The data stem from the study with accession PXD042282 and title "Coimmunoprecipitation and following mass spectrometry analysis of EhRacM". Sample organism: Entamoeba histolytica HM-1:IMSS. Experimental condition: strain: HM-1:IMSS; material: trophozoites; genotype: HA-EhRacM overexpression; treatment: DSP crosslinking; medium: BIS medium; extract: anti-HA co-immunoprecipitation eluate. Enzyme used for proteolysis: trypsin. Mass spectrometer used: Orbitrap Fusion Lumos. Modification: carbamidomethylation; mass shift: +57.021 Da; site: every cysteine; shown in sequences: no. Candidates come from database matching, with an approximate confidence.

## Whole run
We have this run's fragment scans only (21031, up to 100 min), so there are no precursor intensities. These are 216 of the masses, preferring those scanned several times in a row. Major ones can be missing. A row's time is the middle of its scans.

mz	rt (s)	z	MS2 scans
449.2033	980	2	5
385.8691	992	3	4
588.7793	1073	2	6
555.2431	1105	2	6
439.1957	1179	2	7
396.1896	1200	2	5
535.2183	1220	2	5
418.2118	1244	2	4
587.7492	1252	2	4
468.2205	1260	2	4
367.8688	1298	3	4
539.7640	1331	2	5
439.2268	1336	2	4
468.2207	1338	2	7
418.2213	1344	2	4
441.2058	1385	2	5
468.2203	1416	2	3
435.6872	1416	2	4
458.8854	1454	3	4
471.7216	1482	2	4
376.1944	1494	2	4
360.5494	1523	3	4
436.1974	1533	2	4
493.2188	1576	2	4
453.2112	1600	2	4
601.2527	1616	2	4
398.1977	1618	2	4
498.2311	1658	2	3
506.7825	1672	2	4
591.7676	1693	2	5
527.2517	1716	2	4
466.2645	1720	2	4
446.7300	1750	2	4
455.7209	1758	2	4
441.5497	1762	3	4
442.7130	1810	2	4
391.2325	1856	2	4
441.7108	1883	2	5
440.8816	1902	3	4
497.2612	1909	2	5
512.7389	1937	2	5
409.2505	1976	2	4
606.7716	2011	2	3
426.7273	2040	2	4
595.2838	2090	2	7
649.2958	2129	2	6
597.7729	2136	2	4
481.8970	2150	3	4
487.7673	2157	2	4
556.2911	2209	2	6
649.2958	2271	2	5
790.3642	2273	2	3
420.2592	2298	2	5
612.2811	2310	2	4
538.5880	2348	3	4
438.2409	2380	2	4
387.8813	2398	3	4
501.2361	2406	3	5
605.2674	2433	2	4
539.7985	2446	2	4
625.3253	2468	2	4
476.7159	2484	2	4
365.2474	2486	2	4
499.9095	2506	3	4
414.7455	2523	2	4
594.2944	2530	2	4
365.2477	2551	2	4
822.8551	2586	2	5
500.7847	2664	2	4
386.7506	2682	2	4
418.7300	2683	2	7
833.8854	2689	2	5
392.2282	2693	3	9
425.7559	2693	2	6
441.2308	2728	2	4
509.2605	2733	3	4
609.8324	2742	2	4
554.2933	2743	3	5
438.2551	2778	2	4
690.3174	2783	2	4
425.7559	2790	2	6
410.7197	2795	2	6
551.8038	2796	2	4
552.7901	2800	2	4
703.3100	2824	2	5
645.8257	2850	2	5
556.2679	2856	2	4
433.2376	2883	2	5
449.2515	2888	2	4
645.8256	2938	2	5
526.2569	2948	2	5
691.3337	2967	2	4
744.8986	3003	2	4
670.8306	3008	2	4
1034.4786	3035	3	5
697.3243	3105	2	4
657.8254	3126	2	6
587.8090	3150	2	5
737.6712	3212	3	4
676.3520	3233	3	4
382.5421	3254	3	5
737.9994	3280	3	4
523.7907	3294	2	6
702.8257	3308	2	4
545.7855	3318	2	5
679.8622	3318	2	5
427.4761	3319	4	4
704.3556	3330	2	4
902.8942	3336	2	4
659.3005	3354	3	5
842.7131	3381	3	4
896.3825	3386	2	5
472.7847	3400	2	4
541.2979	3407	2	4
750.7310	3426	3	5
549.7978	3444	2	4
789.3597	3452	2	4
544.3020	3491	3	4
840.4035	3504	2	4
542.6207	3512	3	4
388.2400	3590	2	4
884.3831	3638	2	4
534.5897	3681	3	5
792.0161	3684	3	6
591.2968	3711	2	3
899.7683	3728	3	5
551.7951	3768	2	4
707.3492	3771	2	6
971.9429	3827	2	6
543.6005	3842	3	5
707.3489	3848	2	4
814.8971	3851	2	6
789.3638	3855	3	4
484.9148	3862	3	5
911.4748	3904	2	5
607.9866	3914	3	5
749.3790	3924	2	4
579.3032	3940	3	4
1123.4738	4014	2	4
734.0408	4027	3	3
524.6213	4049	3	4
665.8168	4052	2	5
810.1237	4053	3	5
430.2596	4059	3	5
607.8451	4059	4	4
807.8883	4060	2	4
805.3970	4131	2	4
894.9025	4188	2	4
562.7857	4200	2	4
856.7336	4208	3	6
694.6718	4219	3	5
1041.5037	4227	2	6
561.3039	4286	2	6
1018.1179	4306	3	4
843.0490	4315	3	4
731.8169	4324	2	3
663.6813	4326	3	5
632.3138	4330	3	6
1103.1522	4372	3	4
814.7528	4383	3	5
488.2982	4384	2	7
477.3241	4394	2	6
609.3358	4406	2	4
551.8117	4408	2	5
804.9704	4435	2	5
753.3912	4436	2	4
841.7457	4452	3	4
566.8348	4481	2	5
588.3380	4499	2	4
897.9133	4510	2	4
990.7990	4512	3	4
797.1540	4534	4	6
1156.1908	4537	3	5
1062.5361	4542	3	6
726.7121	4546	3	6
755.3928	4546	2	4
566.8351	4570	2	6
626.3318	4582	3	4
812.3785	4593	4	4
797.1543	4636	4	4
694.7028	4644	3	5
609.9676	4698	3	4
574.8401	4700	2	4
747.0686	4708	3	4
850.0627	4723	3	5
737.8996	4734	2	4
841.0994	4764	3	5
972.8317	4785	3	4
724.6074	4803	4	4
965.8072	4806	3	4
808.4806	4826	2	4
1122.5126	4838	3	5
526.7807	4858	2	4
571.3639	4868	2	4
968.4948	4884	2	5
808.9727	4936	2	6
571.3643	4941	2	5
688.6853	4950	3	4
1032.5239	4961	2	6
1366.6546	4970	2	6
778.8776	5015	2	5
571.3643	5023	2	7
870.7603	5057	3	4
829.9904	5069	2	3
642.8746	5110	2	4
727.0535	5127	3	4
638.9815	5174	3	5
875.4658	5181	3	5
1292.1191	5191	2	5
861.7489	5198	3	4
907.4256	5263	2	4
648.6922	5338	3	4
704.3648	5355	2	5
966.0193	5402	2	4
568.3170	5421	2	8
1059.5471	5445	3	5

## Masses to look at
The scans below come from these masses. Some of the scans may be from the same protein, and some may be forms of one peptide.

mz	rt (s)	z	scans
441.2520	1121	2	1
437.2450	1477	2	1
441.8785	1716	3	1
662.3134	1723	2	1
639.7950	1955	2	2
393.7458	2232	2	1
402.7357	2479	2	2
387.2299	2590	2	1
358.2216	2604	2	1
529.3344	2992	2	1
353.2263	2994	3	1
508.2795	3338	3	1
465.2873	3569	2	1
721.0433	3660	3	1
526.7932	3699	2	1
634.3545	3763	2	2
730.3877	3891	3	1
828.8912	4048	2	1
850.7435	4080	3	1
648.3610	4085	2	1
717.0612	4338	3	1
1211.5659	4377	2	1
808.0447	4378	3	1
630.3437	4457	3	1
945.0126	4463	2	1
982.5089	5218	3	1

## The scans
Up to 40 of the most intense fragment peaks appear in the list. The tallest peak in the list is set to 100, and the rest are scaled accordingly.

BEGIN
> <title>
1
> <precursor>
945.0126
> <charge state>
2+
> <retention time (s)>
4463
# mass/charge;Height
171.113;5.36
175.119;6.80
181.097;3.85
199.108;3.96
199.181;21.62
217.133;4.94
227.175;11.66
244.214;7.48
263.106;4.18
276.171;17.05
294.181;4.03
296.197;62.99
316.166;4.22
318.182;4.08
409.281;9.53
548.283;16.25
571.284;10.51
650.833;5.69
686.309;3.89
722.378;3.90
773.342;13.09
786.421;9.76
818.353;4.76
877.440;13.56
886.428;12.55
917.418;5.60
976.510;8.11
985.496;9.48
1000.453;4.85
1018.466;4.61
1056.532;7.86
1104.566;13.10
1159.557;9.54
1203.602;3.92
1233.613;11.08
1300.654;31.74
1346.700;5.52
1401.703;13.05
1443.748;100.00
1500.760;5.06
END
Plausible peptides:
* LGFKPLEQVSLEPFER	firm
Ions assigned:
y12: 1443.748
y4: 548.283
y7: 877.440
y9: 1104.566
y10: 1233.613
y13(2+): 786.421
y8: 976.510
y1: 175.119
y11: 1346.700
b2: 171.113
b3: 318.182
y12(2+): 722.378

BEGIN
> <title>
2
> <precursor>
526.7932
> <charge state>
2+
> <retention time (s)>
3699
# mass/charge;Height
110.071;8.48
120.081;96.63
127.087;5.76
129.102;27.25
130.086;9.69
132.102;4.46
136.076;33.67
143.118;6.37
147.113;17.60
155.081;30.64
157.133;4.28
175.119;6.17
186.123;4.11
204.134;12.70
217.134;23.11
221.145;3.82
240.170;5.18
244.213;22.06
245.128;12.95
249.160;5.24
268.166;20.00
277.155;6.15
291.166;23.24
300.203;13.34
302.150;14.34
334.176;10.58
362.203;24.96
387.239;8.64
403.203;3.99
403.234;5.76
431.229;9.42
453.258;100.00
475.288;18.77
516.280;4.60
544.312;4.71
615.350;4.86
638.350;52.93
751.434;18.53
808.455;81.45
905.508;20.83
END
Plausible peptides:
* FPGIYIASGK	firm
Ions assigned:
y9(2+): 453.258
F immonium: 120.081
y8: 808.455
y6: 638.350
Y immonium: 136.076
int PG: 155.081
y1-H2O: 129.102
y4: 362.203
y3: 291.166
a2: 217.134
y9: 905.508
int PGI: 268.166
y5: 475.288
y7: 751.434
y1: 147.113
b3: 302.150
b2: 245.128
y2: 204.134
int GIY: 334.176
y1-NH3: 130.086
int PGIY: 431.229
int IY: 277.155
int PG-CO: 127.087
int IY-CO: 249.160
int PGIYIA: 615.350
int PGIYI: 544.312
y2-H2O: 186.123

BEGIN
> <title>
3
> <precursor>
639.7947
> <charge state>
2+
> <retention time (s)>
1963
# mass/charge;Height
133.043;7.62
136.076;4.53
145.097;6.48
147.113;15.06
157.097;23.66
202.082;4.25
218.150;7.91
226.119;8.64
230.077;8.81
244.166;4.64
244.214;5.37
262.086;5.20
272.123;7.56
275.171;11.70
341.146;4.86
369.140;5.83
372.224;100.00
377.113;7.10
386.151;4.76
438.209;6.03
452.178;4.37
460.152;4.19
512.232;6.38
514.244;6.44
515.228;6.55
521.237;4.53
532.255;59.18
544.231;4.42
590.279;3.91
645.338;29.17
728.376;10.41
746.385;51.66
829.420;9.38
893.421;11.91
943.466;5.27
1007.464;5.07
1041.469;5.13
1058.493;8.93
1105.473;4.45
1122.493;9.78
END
Plausible peptides:
* GVDNM(+15.99)TICPGAK	firm
Ions assigned:
y4: 372.224
y5: 532.255
y7: 746.385
y6: 645.338
b2: 157.097
y1: 147.113
y8: 893.421
y3: 275.171
y7-H2O: 728.376
y10: 1122.493
y8-CH4SO: 829.420
y10-CH4SO: 1058.493
int DN: 230.077
int PGA: 226.119
y2: 218.150
C(cam) immonium: 133.043
b3: 272.123
int DNM(+15.99): 377.113
y5-NH3: 515.228
y8-H2O(2+): 438.209
b4-NH3: 369.140
y9-CH4SO: 943.466
int NM(+15.99): 262.086
y9: 1007.464
int CPGA: 386.151
y10-NH3: 1105.473
int DN-CO: 202.082

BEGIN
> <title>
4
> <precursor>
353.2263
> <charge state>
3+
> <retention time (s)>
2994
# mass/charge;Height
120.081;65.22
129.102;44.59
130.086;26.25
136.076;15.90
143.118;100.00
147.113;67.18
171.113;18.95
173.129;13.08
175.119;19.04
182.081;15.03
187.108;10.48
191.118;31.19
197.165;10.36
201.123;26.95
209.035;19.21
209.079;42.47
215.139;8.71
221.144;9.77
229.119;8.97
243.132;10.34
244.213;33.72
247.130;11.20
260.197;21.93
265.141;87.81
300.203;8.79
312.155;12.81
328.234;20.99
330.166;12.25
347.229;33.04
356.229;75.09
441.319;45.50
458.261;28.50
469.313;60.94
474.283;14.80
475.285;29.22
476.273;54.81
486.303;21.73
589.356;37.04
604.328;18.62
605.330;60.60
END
Plausible peptides:
* KGGLIIESIK	firm
Ions assigned:
b4: 356.229
y1: 147.113
b5: 469.313
y4: 476.273
a5: 441.319
y1-H2O: 129.102
y5: 589.356
y3: 347.229
y4-H2O: 458.261
y1-NH3: 130.086
y2: 260.197
a4: 328.234
int IES-H2O: 312.155
int IES: 330.166

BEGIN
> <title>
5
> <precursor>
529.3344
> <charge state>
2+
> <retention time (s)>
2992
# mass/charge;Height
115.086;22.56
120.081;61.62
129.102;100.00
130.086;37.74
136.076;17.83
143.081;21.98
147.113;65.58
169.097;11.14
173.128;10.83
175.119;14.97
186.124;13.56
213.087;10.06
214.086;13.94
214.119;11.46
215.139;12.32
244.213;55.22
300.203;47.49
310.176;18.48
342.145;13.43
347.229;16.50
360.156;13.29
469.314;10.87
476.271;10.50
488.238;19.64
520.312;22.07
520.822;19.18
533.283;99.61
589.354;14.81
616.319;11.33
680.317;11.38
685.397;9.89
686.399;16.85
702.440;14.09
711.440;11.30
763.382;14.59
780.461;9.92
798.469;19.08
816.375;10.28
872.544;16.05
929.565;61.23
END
The same neutral mass as scan 4, at another charge and at about the same time. Shared peaks include that scan's b5, y1, y3, y4 and y5.
Plausible peptides:
* KGGLIIESIK	firm
Ions assigned:
y1-H2O: 129.102
y1: 147.113
y9: 929.565
y1-NH3: 130.086
p-NH3(2+): 520.822
b8: 798.469
y3: 347.229
y8: 872.544
y5: 589.354
y6: 702.440
b2: 186.124
b7: 711.440
b2-NH3: 169.097
b5: 469.314
y4: 476.271
b8-H2O: 780.461

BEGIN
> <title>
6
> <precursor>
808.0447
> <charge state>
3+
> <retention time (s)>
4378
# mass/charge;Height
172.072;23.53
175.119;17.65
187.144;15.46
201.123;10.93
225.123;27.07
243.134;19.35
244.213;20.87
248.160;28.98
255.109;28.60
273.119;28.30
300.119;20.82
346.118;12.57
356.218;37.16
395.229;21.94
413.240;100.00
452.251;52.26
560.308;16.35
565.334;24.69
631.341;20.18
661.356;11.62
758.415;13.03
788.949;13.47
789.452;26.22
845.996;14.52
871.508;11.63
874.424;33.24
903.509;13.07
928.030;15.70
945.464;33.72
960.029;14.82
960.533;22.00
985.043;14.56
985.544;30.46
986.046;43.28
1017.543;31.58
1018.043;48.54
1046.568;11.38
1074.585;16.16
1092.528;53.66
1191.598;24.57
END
Plausible peptides:
* ANCIDSTAPSDVVFANEVDELR	good
Ions assigned:
y9: 1092.528
y8: 945.464
y7: 874.424
y10: 1191.598
y5: 631.341
y1: 175.119
b3: 346.118

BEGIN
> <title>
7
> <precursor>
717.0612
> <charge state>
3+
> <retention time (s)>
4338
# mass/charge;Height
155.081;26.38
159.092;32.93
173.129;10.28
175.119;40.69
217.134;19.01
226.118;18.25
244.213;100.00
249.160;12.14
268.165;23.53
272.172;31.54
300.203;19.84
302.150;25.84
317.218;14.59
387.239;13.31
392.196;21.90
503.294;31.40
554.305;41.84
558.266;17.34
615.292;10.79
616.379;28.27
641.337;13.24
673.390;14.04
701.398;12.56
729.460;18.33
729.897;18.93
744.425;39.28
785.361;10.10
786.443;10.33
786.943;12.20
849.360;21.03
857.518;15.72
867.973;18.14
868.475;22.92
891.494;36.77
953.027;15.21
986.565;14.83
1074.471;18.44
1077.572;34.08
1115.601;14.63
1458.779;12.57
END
Plausible peptides:
* FPGIYIASGKEEQLLTINR	firm
Ions assigned:
y1: 175.119
y4: 503.294
y5: 616.379
b3: 302.150
int PGI: 268.165
y15(2+) M+1: 868.475
a2: 217.134
y13(2+): 729.897
y6: 729.460
y15(2+): 867.973
y7: 857.518
y17(2+): 953.027
y8: 986.565
y9: 1115.601
y13: 1458.779
y14(2+) M+1: 786.943
y14(2+): 786.443

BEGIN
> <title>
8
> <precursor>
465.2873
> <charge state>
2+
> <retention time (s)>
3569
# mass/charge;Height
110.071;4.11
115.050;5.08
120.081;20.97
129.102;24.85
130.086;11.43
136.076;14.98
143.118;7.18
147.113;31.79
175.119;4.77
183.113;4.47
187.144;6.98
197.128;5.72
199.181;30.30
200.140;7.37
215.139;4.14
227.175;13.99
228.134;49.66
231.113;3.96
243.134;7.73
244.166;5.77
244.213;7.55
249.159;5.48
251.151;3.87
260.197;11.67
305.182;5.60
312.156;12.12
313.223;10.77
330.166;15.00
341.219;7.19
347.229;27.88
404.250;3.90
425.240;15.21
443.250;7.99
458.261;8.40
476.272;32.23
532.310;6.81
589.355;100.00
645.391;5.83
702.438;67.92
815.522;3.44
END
Against scan 5, the neutral mass is about 128.09 Da lighter. The peaks in common include that scan's y1, y3, y4, y5 and y6. Moved by the same mass: scan 5's b5 to 341.219 (b4 here).
Plausible peptides:
* GGLIIESIK	firm
Ions assigned:
y5: 589.355
y6: 702.438
b3: 228.134
y4: 476.272
y1: 147.113
int LI-CO: 199.181
y3: 347.229
y1-H2O: 129.102
int IES: 330.166
int LI: 227.175
int IES-H2O: 312.156
y2: 260.197
y1-NH3: 130.086
a4: 313.223
y4-H2O: 458.261
int IIES: 443.250
int IE: 243.134
a3: 200.140
b4: 341.219
b2: 115.050
int IE-CO: 215.139
y7: 815.522

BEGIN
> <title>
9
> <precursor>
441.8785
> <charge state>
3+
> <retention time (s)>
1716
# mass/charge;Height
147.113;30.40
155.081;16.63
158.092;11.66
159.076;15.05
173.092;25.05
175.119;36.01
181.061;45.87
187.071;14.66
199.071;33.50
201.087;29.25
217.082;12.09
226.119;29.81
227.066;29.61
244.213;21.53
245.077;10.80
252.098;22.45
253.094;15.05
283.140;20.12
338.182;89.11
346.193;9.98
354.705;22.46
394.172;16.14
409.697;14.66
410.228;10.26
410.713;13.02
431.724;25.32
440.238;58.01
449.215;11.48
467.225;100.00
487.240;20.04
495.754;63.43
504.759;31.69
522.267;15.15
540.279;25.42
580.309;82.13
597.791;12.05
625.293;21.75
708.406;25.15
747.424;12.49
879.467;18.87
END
Plausible peptides:
* EDAEGNKIEYR	firm
Ions assigned:
y3: 467.225
y2: 338.182
y4: 580.309
y8-H2O(2+): 495.754
y7(2+): 440.238
y1: 175.119
y8(2+): 504.759
b2-H2O: 227.066
int AE: 201.087
y9(2+): 540.279
y7-NH3(2+): 431.724
y5: 708.406
int AE-CO: 173.092
y5(2+): 354.705
y7: 879.467
int DA-CO: 159.076
int DA: 187.071
a2: 217.082
y10(2+): 597.791
y1-NH3: 158.092
y3-H2O: 449.215
b2: 245.077
y5-NH3(2+): 346.193

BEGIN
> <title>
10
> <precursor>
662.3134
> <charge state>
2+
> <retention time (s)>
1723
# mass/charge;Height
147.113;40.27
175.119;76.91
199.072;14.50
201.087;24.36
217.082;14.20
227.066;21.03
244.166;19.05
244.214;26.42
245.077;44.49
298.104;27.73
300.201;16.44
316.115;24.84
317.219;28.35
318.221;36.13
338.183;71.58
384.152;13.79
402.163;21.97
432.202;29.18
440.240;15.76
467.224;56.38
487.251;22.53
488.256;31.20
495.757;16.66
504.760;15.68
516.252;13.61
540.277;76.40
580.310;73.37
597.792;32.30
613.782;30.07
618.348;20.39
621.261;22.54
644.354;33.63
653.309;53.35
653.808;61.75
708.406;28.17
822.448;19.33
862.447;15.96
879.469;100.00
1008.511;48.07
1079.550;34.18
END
Same neutral mass as scan 9, in a different charge state and at about the same time. The peaks in common include scan 9's y3, y4, y5, y7, y7(2+), y8(2+), y9(2+) and y10(2+).
Plausible peptides:
* EDAEGNKIEYR	firm
Ions assigned:
y7: 879.469
y1: 175.119
y9(2+): 540.277
y4: 580.310
y2: 338.183
p-H2O(2+) M+1: 653.808
y3: 467.224
p-H2O(2+): 653.309
y8: 1008.511
b2: 245.077
y9: 1079.550
y10(2+): 597.792
y5: 708.406
b3-H2O: 298.104
b3: 316.115
int AE: 201.087
b2-H2O: 227.066
y6: 822.448
y8-H2O(2+): 495.757
y7-NH3: 862.447
y7(2+): 440.240
y8(2+): 504.760
a2: 217.082

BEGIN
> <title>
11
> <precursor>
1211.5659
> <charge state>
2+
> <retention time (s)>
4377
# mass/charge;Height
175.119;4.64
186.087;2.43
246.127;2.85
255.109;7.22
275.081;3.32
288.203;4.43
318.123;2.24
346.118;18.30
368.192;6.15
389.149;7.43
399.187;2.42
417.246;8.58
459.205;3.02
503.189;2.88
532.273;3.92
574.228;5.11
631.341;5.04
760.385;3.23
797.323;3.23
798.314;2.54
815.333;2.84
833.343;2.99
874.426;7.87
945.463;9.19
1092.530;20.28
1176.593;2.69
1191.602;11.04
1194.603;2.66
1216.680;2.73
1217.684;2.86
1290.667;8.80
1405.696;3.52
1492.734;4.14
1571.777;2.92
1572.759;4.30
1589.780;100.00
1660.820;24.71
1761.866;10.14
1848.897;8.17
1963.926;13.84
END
Same neutral mass as scan 6, at another charge and at about the same time. Shared peaks include scan 6's b3, y1, y5, y7, y8, y9 and y10.
Plausible peptides:
* ANCIDSTAPSDVVFANEVDELR	firm
Ions assigned:
y14: 1589.780
y15: 1660.820
y9: 1092.530
b3: 346.118
y18: 1963.926
y10: 1191.602
y16: 1761.866
y8: 945.463
y11: 1290.667
y3: 417.246
y17: 1848.897
y7: 874.426
int CID: 389.149
b5: 574.228
y5: 631.341
y1: 175.119
y2: 288.203
y14-NH3: 1572.759
y13: 1492.734
y4: 532.273
y12: 1405.696
int NC: 275.081
y6: 760.385
b4: 459.205
b8: 833.343
y14-H2O: 1571.777
int NCID: 503.189
b8-H2O: 815.333
b2: 186.087
int PSDV: 399.187
a3: 318.123

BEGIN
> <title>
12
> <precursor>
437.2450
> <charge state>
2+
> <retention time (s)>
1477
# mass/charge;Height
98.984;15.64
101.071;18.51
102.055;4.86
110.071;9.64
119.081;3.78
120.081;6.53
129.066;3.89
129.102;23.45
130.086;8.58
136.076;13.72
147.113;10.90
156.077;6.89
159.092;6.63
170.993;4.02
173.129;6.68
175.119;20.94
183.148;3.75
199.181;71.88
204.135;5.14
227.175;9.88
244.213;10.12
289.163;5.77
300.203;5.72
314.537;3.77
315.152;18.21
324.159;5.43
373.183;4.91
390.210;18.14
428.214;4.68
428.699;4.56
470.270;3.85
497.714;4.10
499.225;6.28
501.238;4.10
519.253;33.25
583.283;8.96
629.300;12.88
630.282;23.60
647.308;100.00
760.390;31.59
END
Plausible peptides:
* LLQETNR	firm
Ions assigned:
y5: 647.308
a2: 199.181
y4: 519.253
y6: 760.390
y5-NH3: 630.282
y1: 175.119
Q immonium: 101.071
y5-H2O(2+): 315.152
y3: 390.210
y5-H2O: 629.300
b2: 227.175
y2: 289.163
y5(2+): 324.159
y3-NH3: 373.183
E immonium: 102.055
y4-H2O: 501.238

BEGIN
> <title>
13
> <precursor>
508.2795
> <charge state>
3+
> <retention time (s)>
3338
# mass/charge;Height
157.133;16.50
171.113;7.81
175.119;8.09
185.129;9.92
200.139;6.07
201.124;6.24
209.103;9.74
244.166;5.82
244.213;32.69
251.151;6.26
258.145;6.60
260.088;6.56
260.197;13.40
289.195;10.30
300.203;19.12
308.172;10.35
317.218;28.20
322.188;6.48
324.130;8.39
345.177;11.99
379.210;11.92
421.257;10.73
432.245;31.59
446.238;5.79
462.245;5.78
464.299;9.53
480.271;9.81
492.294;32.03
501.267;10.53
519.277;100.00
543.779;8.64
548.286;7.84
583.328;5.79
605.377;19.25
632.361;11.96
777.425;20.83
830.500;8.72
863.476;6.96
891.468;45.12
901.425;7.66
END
Plausible peptides:
* LGIHAIGDNISN(+0.98)GLK	firm
Ions assigned:
y5: 519.277
b9: 891.468
b5: 492.294
y4: 432.245
y3: 317.218
b8: 777.425
b6: 605.377
int AI-CO: 157.133
y2: 260.197
y6: 632.361
int GIHA: 379.210
b4: 421.257
y5-H2O: 501.267
y6-NH3(2+): 308.172
int AI: 185.129
int HA: 209.103
a5: 464.299
b2: 171.113
y9-NH3: 901.425
a9: 863.476
int SN(+0.98)G: 260.088
int IHA: 322.188
int IH: 251.151
int IS: 201.124
b9(2+): 446.238

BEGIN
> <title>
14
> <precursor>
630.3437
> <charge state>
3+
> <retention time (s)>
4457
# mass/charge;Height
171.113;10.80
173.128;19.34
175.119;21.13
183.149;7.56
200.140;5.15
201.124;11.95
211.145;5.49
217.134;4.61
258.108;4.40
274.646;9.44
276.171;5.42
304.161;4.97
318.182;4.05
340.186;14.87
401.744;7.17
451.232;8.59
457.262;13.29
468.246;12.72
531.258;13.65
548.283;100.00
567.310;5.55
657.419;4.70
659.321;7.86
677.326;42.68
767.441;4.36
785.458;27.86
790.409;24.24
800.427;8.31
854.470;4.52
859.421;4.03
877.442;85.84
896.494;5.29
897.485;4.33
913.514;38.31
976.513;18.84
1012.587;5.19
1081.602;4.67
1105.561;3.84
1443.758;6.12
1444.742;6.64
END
The same neutral mass as scan 1, in a different charge state and at about the same time. Shared peaks include scan 1's b2, b3, y1, y4, y7, y8 and y12.
Plausible peptides:
* LGFKPLEQVSLEPFER	firm
Ions assigned:
y4: 548.283
y7: 877.442
y5: 677.326
b8: 913.514
b7: 785.458
y6: 790.409
y1: 175.119
int SL-CO: 173.128
y8: 976.513
int PLE: 340.186
y4-NH3: 531.258
b8(2+): 457.262
int PLEQ: 468.246
int SL: 201.124
b2: 171.113
y4(2+): 274.646
y3: 451.232
y5-H2O: 659.321
int PL-CO: 183.149
y12: 1443.758
int PLEQV: 567.310
int PL: 211.145
int FK: 276.171
b8-NH3: 896.494
b9: 1012.587
y2: 304.161
b10-H2O: 1081.602
int EQ: 258.108
b7-H2O: 767.441
b3: 318.182

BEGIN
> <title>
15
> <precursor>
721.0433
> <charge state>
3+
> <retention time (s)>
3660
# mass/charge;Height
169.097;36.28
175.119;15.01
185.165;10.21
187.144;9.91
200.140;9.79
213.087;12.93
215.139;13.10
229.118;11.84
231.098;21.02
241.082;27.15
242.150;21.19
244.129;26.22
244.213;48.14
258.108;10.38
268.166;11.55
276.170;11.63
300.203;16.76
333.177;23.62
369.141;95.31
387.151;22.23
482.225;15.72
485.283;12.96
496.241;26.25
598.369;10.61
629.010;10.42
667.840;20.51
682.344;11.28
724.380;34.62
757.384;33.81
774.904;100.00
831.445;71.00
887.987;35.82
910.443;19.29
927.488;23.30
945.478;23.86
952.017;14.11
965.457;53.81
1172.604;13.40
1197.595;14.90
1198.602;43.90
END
Plausible peptides:
* EEQLLTINRVPGESVYGEK	firm
Ions assigned:
y14(2+): 774.904
b3-H2O: 369.141
y15(2+): 831.445
y9: 965.457
y16(2+): 887.987
y13(2+): 724.380
b2-H2O: 241.082
y4: 496.241
y3: 333.177
b3: 387.151
int QL: 242.150
a2: 231.098
y12(2+): 667.840
b4-H2O: 482.225
y17(2+): 952.017
int LT: 215.139
int TINR: 485.283
y6: 682.344
int EQ: 258.108
int LT-CO: 187.144

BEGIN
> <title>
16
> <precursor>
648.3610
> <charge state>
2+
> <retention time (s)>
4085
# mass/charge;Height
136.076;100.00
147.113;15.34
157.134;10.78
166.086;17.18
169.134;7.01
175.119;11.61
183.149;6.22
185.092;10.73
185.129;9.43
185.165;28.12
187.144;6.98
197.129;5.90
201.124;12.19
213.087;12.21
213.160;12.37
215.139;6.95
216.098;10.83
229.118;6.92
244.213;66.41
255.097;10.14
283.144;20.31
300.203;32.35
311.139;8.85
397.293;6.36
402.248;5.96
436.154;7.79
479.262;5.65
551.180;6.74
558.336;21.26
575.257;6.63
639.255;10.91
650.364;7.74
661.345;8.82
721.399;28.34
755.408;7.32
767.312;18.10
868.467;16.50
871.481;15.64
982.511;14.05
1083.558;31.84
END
Plausible peptides:
* LVTNFYGVLNR	firm
Ions assigned:
Y immonium: 136.076
y9: 1083.558
y6: 721.399
a2: 185.165
y5: 558.336
int FY-CO: 283.144
y7: 868.467
y8: 982.511
b2: 213.160
int VT: 201.124
y1: 175.119
int TN: 216.098
int FY: 311.139
y3: 402.248
Another precursor seems to contribute: M(+15.99)RGYDQYEQYLNAFK (3+), giving y1 147.113, y4 479.262, b5 639.255, y6 755.408, b6 767.312

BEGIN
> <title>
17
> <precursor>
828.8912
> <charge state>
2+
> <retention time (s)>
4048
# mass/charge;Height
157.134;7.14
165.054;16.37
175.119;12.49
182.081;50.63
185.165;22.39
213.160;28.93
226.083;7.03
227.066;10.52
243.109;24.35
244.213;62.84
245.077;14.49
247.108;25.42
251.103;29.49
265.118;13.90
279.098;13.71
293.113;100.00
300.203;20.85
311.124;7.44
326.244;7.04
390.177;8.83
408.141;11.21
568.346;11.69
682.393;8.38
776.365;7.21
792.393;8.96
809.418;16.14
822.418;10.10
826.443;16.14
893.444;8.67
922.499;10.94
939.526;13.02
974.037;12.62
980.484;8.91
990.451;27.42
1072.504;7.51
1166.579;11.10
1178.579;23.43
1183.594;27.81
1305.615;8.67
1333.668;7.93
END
Plausible peptides:
* VLLNQNSGIEDYEY	firm
Ions assigned:
y2-H2O: 293.113
y1: 182.081
int DY-CO: 251.103
b2: 213.160
b11: 1183.594
int NQ: 243.109
a2: 185.165
b8-NH3: 809.418
b8: 826.443
int ED: 245.077
int DY: 279.098
b9: 939.526
b5: 568.346
int EDY: 408.141
b11-NH3: 1166.579
b9-NH3: 922.499
int ED-H2O: 227.066
b6: 682.393
y2: 311.124
b3: 326.244

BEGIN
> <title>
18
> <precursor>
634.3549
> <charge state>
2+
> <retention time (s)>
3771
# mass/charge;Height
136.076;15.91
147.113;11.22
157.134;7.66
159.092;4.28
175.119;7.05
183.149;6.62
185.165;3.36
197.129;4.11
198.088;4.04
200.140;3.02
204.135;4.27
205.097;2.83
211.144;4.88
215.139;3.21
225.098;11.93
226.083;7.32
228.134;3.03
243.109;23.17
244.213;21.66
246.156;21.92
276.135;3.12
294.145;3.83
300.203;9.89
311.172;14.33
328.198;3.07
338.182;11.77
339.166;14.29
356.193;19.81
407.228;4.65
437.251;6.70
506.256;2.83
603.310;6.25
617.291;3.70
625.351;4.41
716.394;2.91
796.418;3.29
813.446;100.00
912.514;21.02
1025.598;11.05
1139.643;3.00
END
Plausible peptides:
* QNIVPIIEDAR	firm
Ions assigned:
y7: 813.446
b2: 243.109
y2: 246.156
y8: 912.514
b3: 356.193
b3-NH3: 339.166
b2-H2O: 225.098
b3-H2O: 338.182
y9: 1025.598
b2-NH3: 226.083
y1: 175.119
b4-H2O: 437.251
int PI-CO: 183.149
y5: 603.310
int PI: 211.144
y7(2+): 407.228
p-H2O(2+): 625.351
int VP: 197.129
y7-NH3: 796.418
a3: 328.198
int NI: 228.134
int NI-CO: 200.140
y10: 1139.643
y6: 716.394

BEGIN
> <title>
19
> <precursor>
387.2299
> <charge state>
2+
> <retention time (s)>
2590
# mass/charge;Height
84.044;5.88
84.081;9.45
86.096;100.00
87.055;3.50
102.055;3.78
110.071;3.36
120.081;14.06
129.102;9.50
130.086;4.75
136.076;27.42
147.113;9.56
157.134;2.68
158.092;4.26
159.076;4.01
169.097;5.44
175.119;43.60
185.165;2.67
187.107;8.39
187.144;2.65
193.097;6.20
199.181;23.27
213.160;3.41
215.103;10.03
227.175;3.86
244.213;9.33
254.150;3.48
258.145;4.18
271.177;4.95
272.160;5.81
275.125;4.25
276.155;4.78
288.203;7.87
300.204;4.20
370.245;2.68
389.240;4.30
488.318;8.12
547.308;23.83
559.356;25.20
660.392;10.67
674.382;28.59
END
Plausible peptides:
* VDASILR	firm
Ions assigned:
L/I immonium: 86.096
y1: 175.119
y6: 674.382
y5: 559.356
int IL-CO: 199.181
b2: 215.103
a2: 187.107
y4: 488.318
y2: 288.203
int ASI: 272.160
y2-NH3: 271.177
y1-NH3: 158.092
a3: 258.145
int AS: 159.076
int IL: 227.175
int ASI-H2O: 254.150

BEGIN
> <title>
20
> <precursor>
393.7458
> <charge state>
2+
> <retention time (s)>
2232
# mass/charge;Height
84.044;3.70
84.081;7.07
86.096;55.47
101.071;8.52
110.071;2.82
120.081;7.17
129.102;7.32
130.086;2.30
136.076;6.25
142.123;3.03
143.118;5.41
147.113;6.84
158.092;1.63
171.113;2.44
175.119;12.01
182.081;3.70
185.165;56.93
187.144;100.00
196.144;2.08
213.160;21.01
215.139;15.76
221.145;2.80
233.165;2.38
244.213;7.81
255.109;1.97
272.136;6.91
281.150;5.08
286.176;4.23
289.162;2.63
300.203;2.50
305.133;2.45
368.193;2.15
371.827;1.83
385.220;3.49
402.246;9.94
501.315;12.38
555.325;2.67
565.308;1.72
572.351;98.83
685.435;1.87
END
Plausible peptides:
* TIAVINR	firm
Ions assigned:
a2: 187.144
y5: 572.351
int VI-CO: 185.165
L/I immonium: 86.096
int VI: 213.160
b2: 215.139
y4: 501.315
y1: 175.119
y3: 402.246
y2-NH3: 272.136
int AV-CO: 143.118
b3: 286.176
y3-NH3: 385.220
y5-NH3: 555.325
y2: 289.162
int AV: 171.113
y6: 685.435
y1-NH3: 158.092

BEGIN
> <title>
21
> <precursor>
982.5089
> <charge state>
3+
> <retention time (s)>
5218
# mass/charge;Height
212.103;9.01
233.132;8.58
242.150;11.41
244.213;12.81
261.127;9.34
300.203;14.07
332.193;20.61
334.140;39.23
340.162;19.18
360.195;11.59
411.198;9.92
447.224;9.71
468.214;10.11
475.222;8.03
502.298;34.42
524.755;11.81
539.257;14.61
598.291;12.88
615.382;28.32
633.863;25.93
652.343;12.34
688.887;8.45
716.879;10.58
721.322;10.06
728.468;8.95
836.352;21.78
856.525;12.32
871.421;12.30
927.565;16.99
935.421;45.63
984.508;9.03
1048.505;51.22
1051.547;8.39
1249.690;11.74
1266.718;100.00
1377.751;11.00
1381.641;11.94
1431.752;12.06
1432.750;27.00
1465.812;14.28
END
Plausible peptides:
* M(+15.99)LVDM(+15.99)VDVIFADVAQPNQAQIIGLNAK	firm
Ions assigned:
y12: 1266.718
b9: 1048.505
b8: 935.421
int FAD: 334.140
y5: 502.298
y6: 615.382
y12(2+): 633.863
b7: 836.352
y3: 332.193
int QPN: 340.162
y9: 927.565
int PNQAQ: 539.257
y14: 1465.812
int PNQAQI: 652.343
y8: 856.525
b8-CH4SO: 871.421
b12: 1381.641
y12-NH3: 1249.690
b3: 360.195
int QI: 242.150
y13-NH3: 1377.751
b6: 721.322
int AQPN: 411.198
a4: 447.224
b2: 261.127
b9-CH4SO: 984.508
int PN: 212.103
y7: 728.468
a2: 233.132
b4: 475.222

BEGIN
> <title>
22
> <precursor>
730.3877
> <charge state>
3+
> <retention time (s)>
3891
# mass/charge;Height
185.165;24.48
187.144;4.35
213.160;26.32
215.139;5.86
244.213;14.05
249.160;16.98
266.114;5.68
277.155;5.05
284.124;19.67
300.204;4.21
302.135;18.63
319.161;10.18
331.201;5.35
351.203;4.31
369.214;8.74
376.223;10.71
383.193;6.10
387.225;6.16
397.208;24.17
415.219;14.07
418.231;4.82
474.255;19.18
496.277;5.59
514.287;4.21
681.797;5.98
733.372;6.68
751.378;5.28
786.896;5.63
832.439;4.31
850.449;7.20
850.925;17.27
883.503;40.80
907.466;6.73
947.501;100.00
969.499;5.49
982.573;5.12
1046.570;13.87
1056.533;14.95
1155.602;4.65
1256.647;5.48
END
Plausible peptides:
* VLYIGAASGTTVSHVSDIVGDK	firm
Ions assigned:
b2: 213.160
a2: 185.165
y3-NH3: 302.135
y18(2+): 850.925
y10: 1056.533
b3: 376.223
y3: 319.161
y19(2+): 907.466
y7: 733.372
y16(2+): 786.896
y9: 969.499
y12: 1256.647
y15(2+): 751.378
y4: 418.231
y11: 1155.602
y8: 832.439
y5-NH3: 514.287
Another precursor seems to contribute: EATIVPPAQIM(+15.99)FK (2+), giving b4 415.219, y7 850.449, y8 947.501, y9 1046.570

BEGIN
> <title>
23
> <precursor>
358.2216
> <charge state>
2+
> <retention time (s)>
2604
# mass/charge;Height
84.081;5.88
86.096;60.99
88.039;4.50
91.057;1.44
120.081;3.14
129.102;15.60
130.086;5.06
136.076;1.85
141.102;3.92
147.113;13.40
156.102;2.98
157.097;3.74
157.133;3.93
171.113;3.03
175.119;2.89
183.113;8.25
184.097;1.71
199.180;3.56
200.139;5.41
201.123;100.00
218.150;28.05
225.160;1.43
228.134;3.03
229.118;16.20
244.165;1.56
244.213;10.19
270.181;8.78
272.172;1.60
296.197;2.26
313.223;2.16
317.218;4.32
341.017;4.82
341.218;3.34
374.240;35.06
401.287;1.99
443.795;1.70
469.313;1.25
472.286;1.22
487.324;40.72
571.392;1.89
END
Plausible peptides:
* DLIGVAK	firm
Ions assigned:
a2: 201.123
L/I immonium: 86.096
y5: 487.324
y4: 374.240
y2: 218.150
b2: 229.118
y1-H2O: 129.102
y1: 147.113
int IGV: 270.181
K-NH3 immonium: 84.081
y2-H2O: 200.139
y1-NH3: 130.086
a1: 88.039
y3: 317.218
int GV: 157.097
int IGVA: 341.218
int IG: 171.113
int GVA: 228.134
y5(2+): 244.165

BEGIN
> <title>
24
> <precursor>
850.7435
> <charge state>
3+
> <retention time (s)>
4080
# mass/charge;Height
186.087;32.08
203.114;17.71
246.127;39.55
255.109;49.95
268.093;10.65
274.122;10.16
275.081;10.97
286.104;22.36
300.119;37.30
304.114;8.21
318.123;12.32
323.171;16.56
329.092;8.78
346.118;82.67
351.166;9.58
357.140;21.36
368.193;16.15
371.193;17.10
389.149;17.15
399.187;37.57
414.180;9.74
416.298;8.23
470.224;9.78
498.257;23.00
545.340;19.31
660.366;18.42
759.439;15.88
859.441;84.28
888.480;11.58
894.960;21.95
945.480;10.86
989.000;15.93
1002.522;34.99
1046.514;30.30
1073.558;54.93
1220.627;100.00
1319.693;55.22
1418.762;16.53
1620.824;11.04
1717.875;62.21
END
Relative to scan 11, the neutral mass is about 128.09 Da heavier. Shared peaks include that scan's b2 and b3. Shifted by that mass: that scan's y2 to 416.298 (y3 here), y3 to 545.340 (y4 here), y4 to 660.366 (y5 here), y5 to 759.439 (y6 here), y6 to 888.480 (y7 here).
Plausible peptides:
* ANCIDSTAPSDVVFANEVDELRK	firm
Ions assigned:
y10: 1220.627
y15(2+): 859.441
b3: 346.118
y15: 1717.875
y11: 1319.693
y9: 1073.558
int CI-CO: 246.127
int PSDV: 399.187
int PSD: 300.119
y8: 1002.522
b2: 186.087
y19(2+): 1046.514
int PSDVV: 498.257
int DST-H2O: 286.104
y16(2+): 894.960
y4: 545.340
y5: 660.366
int CID: 389.149
y12: 1418.762
y18(2+): 989.000
y6: 759.439
a3: 318.123
y7: 888.480
y14: 1620.824
int NC: 275.081
y17(2+): 945.480
int CI: 274.122
b3-NH3: 329.092
y3: 416.298
int DST: 304.114

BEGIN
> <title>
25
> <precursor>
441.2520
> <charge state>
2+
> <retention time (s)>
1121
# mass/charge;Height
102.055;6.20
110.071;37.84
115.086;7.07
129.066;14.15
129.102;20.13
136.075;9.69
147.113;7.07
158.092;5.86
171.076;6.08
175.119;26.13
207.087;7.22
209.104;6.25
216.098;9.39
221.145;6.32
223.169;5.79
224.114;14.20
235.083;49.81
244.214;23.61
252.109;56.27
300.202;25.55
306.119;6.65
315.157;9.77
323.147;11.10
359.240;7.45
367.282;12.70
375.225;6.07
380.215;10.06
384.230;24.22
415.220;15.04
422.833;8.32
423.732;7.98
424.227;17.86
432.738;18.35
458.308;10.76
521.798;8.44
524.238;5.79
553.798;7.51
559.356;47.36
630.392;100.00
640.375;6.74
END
Plausible peptides:
* NHATVIAR	firm
Ions assigned:
y6: 630.392
b2: 252.109
b2-NH3: 235.083
y5: 559.356
H immonium: 110.071
y1: 175.119
y7(2+): 384.230
p-NH3(2+): 432.738
a2: 224.114
b3: 323.147
y4: 458.308
y3: 359.240
b3-NH3: 306.119
y4-NH3(2+): 221.145
int HA: 209.104
y7-H2O(2+): 375.225
y1-NH3: 158.092

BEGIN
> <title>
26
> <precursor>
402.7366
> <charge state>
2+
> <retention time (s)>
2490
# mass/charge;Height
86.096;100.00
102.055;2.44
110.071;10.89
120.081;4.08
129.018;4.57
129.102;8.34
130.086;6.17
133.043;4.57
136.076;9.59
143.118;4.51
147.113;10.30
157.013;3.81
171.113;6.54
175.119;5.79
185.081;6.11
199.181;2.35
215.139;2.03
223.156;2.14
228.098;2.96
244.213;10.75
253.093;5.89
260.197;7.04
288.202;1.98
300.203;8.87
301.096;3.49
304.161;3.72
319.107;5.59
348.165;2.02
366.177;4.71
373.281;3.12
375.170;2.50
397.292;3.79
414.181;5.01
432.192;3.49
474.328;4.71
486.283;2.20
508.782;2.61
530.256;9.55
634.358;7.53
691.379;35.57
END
Plausible peptides:
* LGCTILK	firm
Ions assigned:
L/I immonium: 86.096
y6: 691.379
y1: 147.113
y1-H2O: 129.102
y5: 634.358
y2: 260.197
b2: 171.113
y1-NH3: 130.086
int GCT: 319.107
b4-H2O: 414.181
y4: 474.328
C(cam) immonium: 133.043
a2: 143.118
b4: 432.192
int GCT-H2O: 301.096
y3: 373.281
int CTI: 375.170
int TI: 215.139

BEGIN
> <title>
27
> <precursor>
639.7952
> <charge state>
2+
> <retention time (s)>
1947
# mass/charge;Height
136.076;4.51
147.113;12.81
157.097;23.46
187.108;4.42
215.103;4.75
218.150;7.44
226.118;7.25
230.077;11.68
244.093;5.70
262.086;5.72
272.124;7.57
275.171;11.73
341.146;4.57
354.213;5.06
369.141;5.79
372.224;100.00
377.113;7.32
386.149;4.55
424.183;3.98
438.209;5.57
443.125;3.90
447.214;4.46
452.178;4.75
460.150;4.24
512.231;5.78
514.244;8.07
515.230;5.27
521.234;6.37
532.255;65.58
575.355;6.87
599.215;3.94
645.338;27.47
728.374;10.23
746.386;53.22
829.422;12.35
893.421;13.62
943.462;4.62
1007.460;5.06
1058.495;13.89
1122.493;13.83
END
Same precursor as scan 3 and at about the same time. Recurring here: scan 3's y3, y4, y5, y6, y7, y8, y9 and y10.
Plausible peptides:
* GVDNM(+15.99)TICPGAK	firm
Ions assigned:
y4: 372.224
y5: 532.255
y7: 746.386
y6: 645.338
b2: 157.097
y10-CH4SO: 1058.495
y10: 1122.493
y8: 893.421
y1: 147.113
y8-CH4SO: 829.422
y3: 275.171
int DN: 230.077
y7-H2O: 728.374
b3: 272.124
y2: 218.150
int DNM(+15.99): 377.113
int PGA: 226.118
b4-NH3: 369.141
int NM(+15.99): 262.086
y8-H2O(2+): 438.209
y5-NH3: 515.230
y4-H2O: 354.213
y9: 1007.460
int VD: 215.103
y9-CH4SO: 943.462
int CPGA: 386.149
y8(2+): 447.214
int VD-CO: 187.108

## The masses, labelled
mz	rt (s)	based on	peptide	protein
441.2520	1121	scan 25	NHATVIAR	rRNA 2'-O-methyltransferase fibrillarin (C4LYN2)
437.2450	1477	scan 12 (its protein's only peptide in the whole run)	LLQETNR	Nucleosome assembly protein, putative (C4M608) (rests on one peptide)
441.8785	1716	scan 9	EDAEGNKIEYR	rRNA 2'-O-methyltransferase fibrillarin (C4LYN2)
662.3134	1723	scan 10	EDAEGNKIEYR	rRNA 2'-O-methyltransferase fibrillarin (C4LYN2)
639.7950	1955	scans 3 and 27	GVDNM(+15.99)TICPGAK	rRNA 2'-O-methyltransferase fibrillarin (C4LYN2)
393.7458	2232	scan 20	TIAVINR	Uncharacterized protein (B1N2P1)
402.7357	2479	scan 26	LGCTILK	rRNA 2'-O-methyltransferase fibrillarin (C4LYN2)
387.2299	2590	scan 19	VDASILR	Uncharacterized protein (B1N2P1)
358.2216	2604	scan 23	DLIGVAK	rRNA 2'-O-methyltransferase fibrillarin (C4LYN2)
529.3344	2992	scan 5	KGGLIIESIK	rRNA 2'-O-methyltransferase fibrillarin (C4LYN2)
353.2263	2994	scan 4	KGGLIIESIK	rRNA 2'-O-methyltransferase fibrillarin (C4LYN2)
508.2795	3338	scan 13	LGIHAIGDNISN(+0.98)GLK	Uncharacterized protein (B1N2P1)
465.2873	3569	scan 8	GGLIIESIK	rRNA 2'-O-methyltransferase fibrillarin (C4LYN2)
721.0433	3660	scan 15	EEQLLTINRVPGESVYGEK	rRNA 2'-O-methyltransferase fibrillarin (C4LYN2)
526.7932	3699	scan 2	FPGIYIASGK	rRNA 2'-O-methyltransferase fibrillarin (C4LYN2)
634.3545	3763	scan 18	QNIVPIIEDAR	rRNA 2'-O-methyltransferase fibrillarin (C4LYN2)
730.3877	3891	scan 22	VLYIGAASGTTVSHVSDIVGDK	rRNA 2'-O-methyltransferase fibrillarin (C4LYN2)
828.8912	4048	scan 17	VLLNQNSGIEDYEY	Uncharacterized protein (B1N2P1)
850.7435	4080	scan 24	ANCIDSTAPSDVVFANEVDELRK	rRNA 2'-O-methyltransferase fibrillarin (C4LYN2)
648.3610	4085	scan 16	LVTNFYGVLNR	Uncharacterized protein (B1N2P1)
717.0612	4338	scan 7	FPGIYIASGKEEQLLTINR	rRNA 2'-O-methyltransferase fibrillarin (C4LYN2)
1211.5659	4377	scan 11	ANCIDSTAPSDVVFANEVDELR	rRNA 2'-O-methyltransferase fibrillarin (C4LYN2)
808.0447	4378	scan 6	ANCIDSTAPSDVVFANEVDELR	rRNA 2'-O-methyltransferase fibrillarin (C4LYN2)
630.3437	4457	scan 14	LGFKPLEQVSLEPFER	rRNA 2'-O-methyltransferase fibrillarin (C4LYN2)
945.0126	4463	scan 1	LGFKPLEQVSLEPFER	rRNA 2'-O-methyltransferase fibrillarin (C4LYN2)
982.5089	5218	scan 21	M(+15.99)LVDM(+15.99)VDVIFADVAQPNQAQIIGLNAK	rRNA 2'-O-methyltransferase fibrillarin (C4LYN2)

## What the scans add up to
- Scans 1, 2, 3, 4, 5, 6, 7, 8, 9, 10, 11, 14, 15, 18, 21, 22, 23, 24, 25, 26 and 27: 16 peptides of rRNA 2'-O-methyltransferase fibrillarin (EHI_118840, C4LYN2). These scans cover residues 79-107, 112-122, 131-171, 186-192, 195-205, 212-238 and 243-299 of its 305 residues.
- Scans 13, 16, 17, 19 and 20: 5 peptides of Uncharacterized protein (EHI_182980, B1N2P1). These scans cover residues 48-54, 77-83, 150-160, 181-195 and 280-293 of its 293 residues.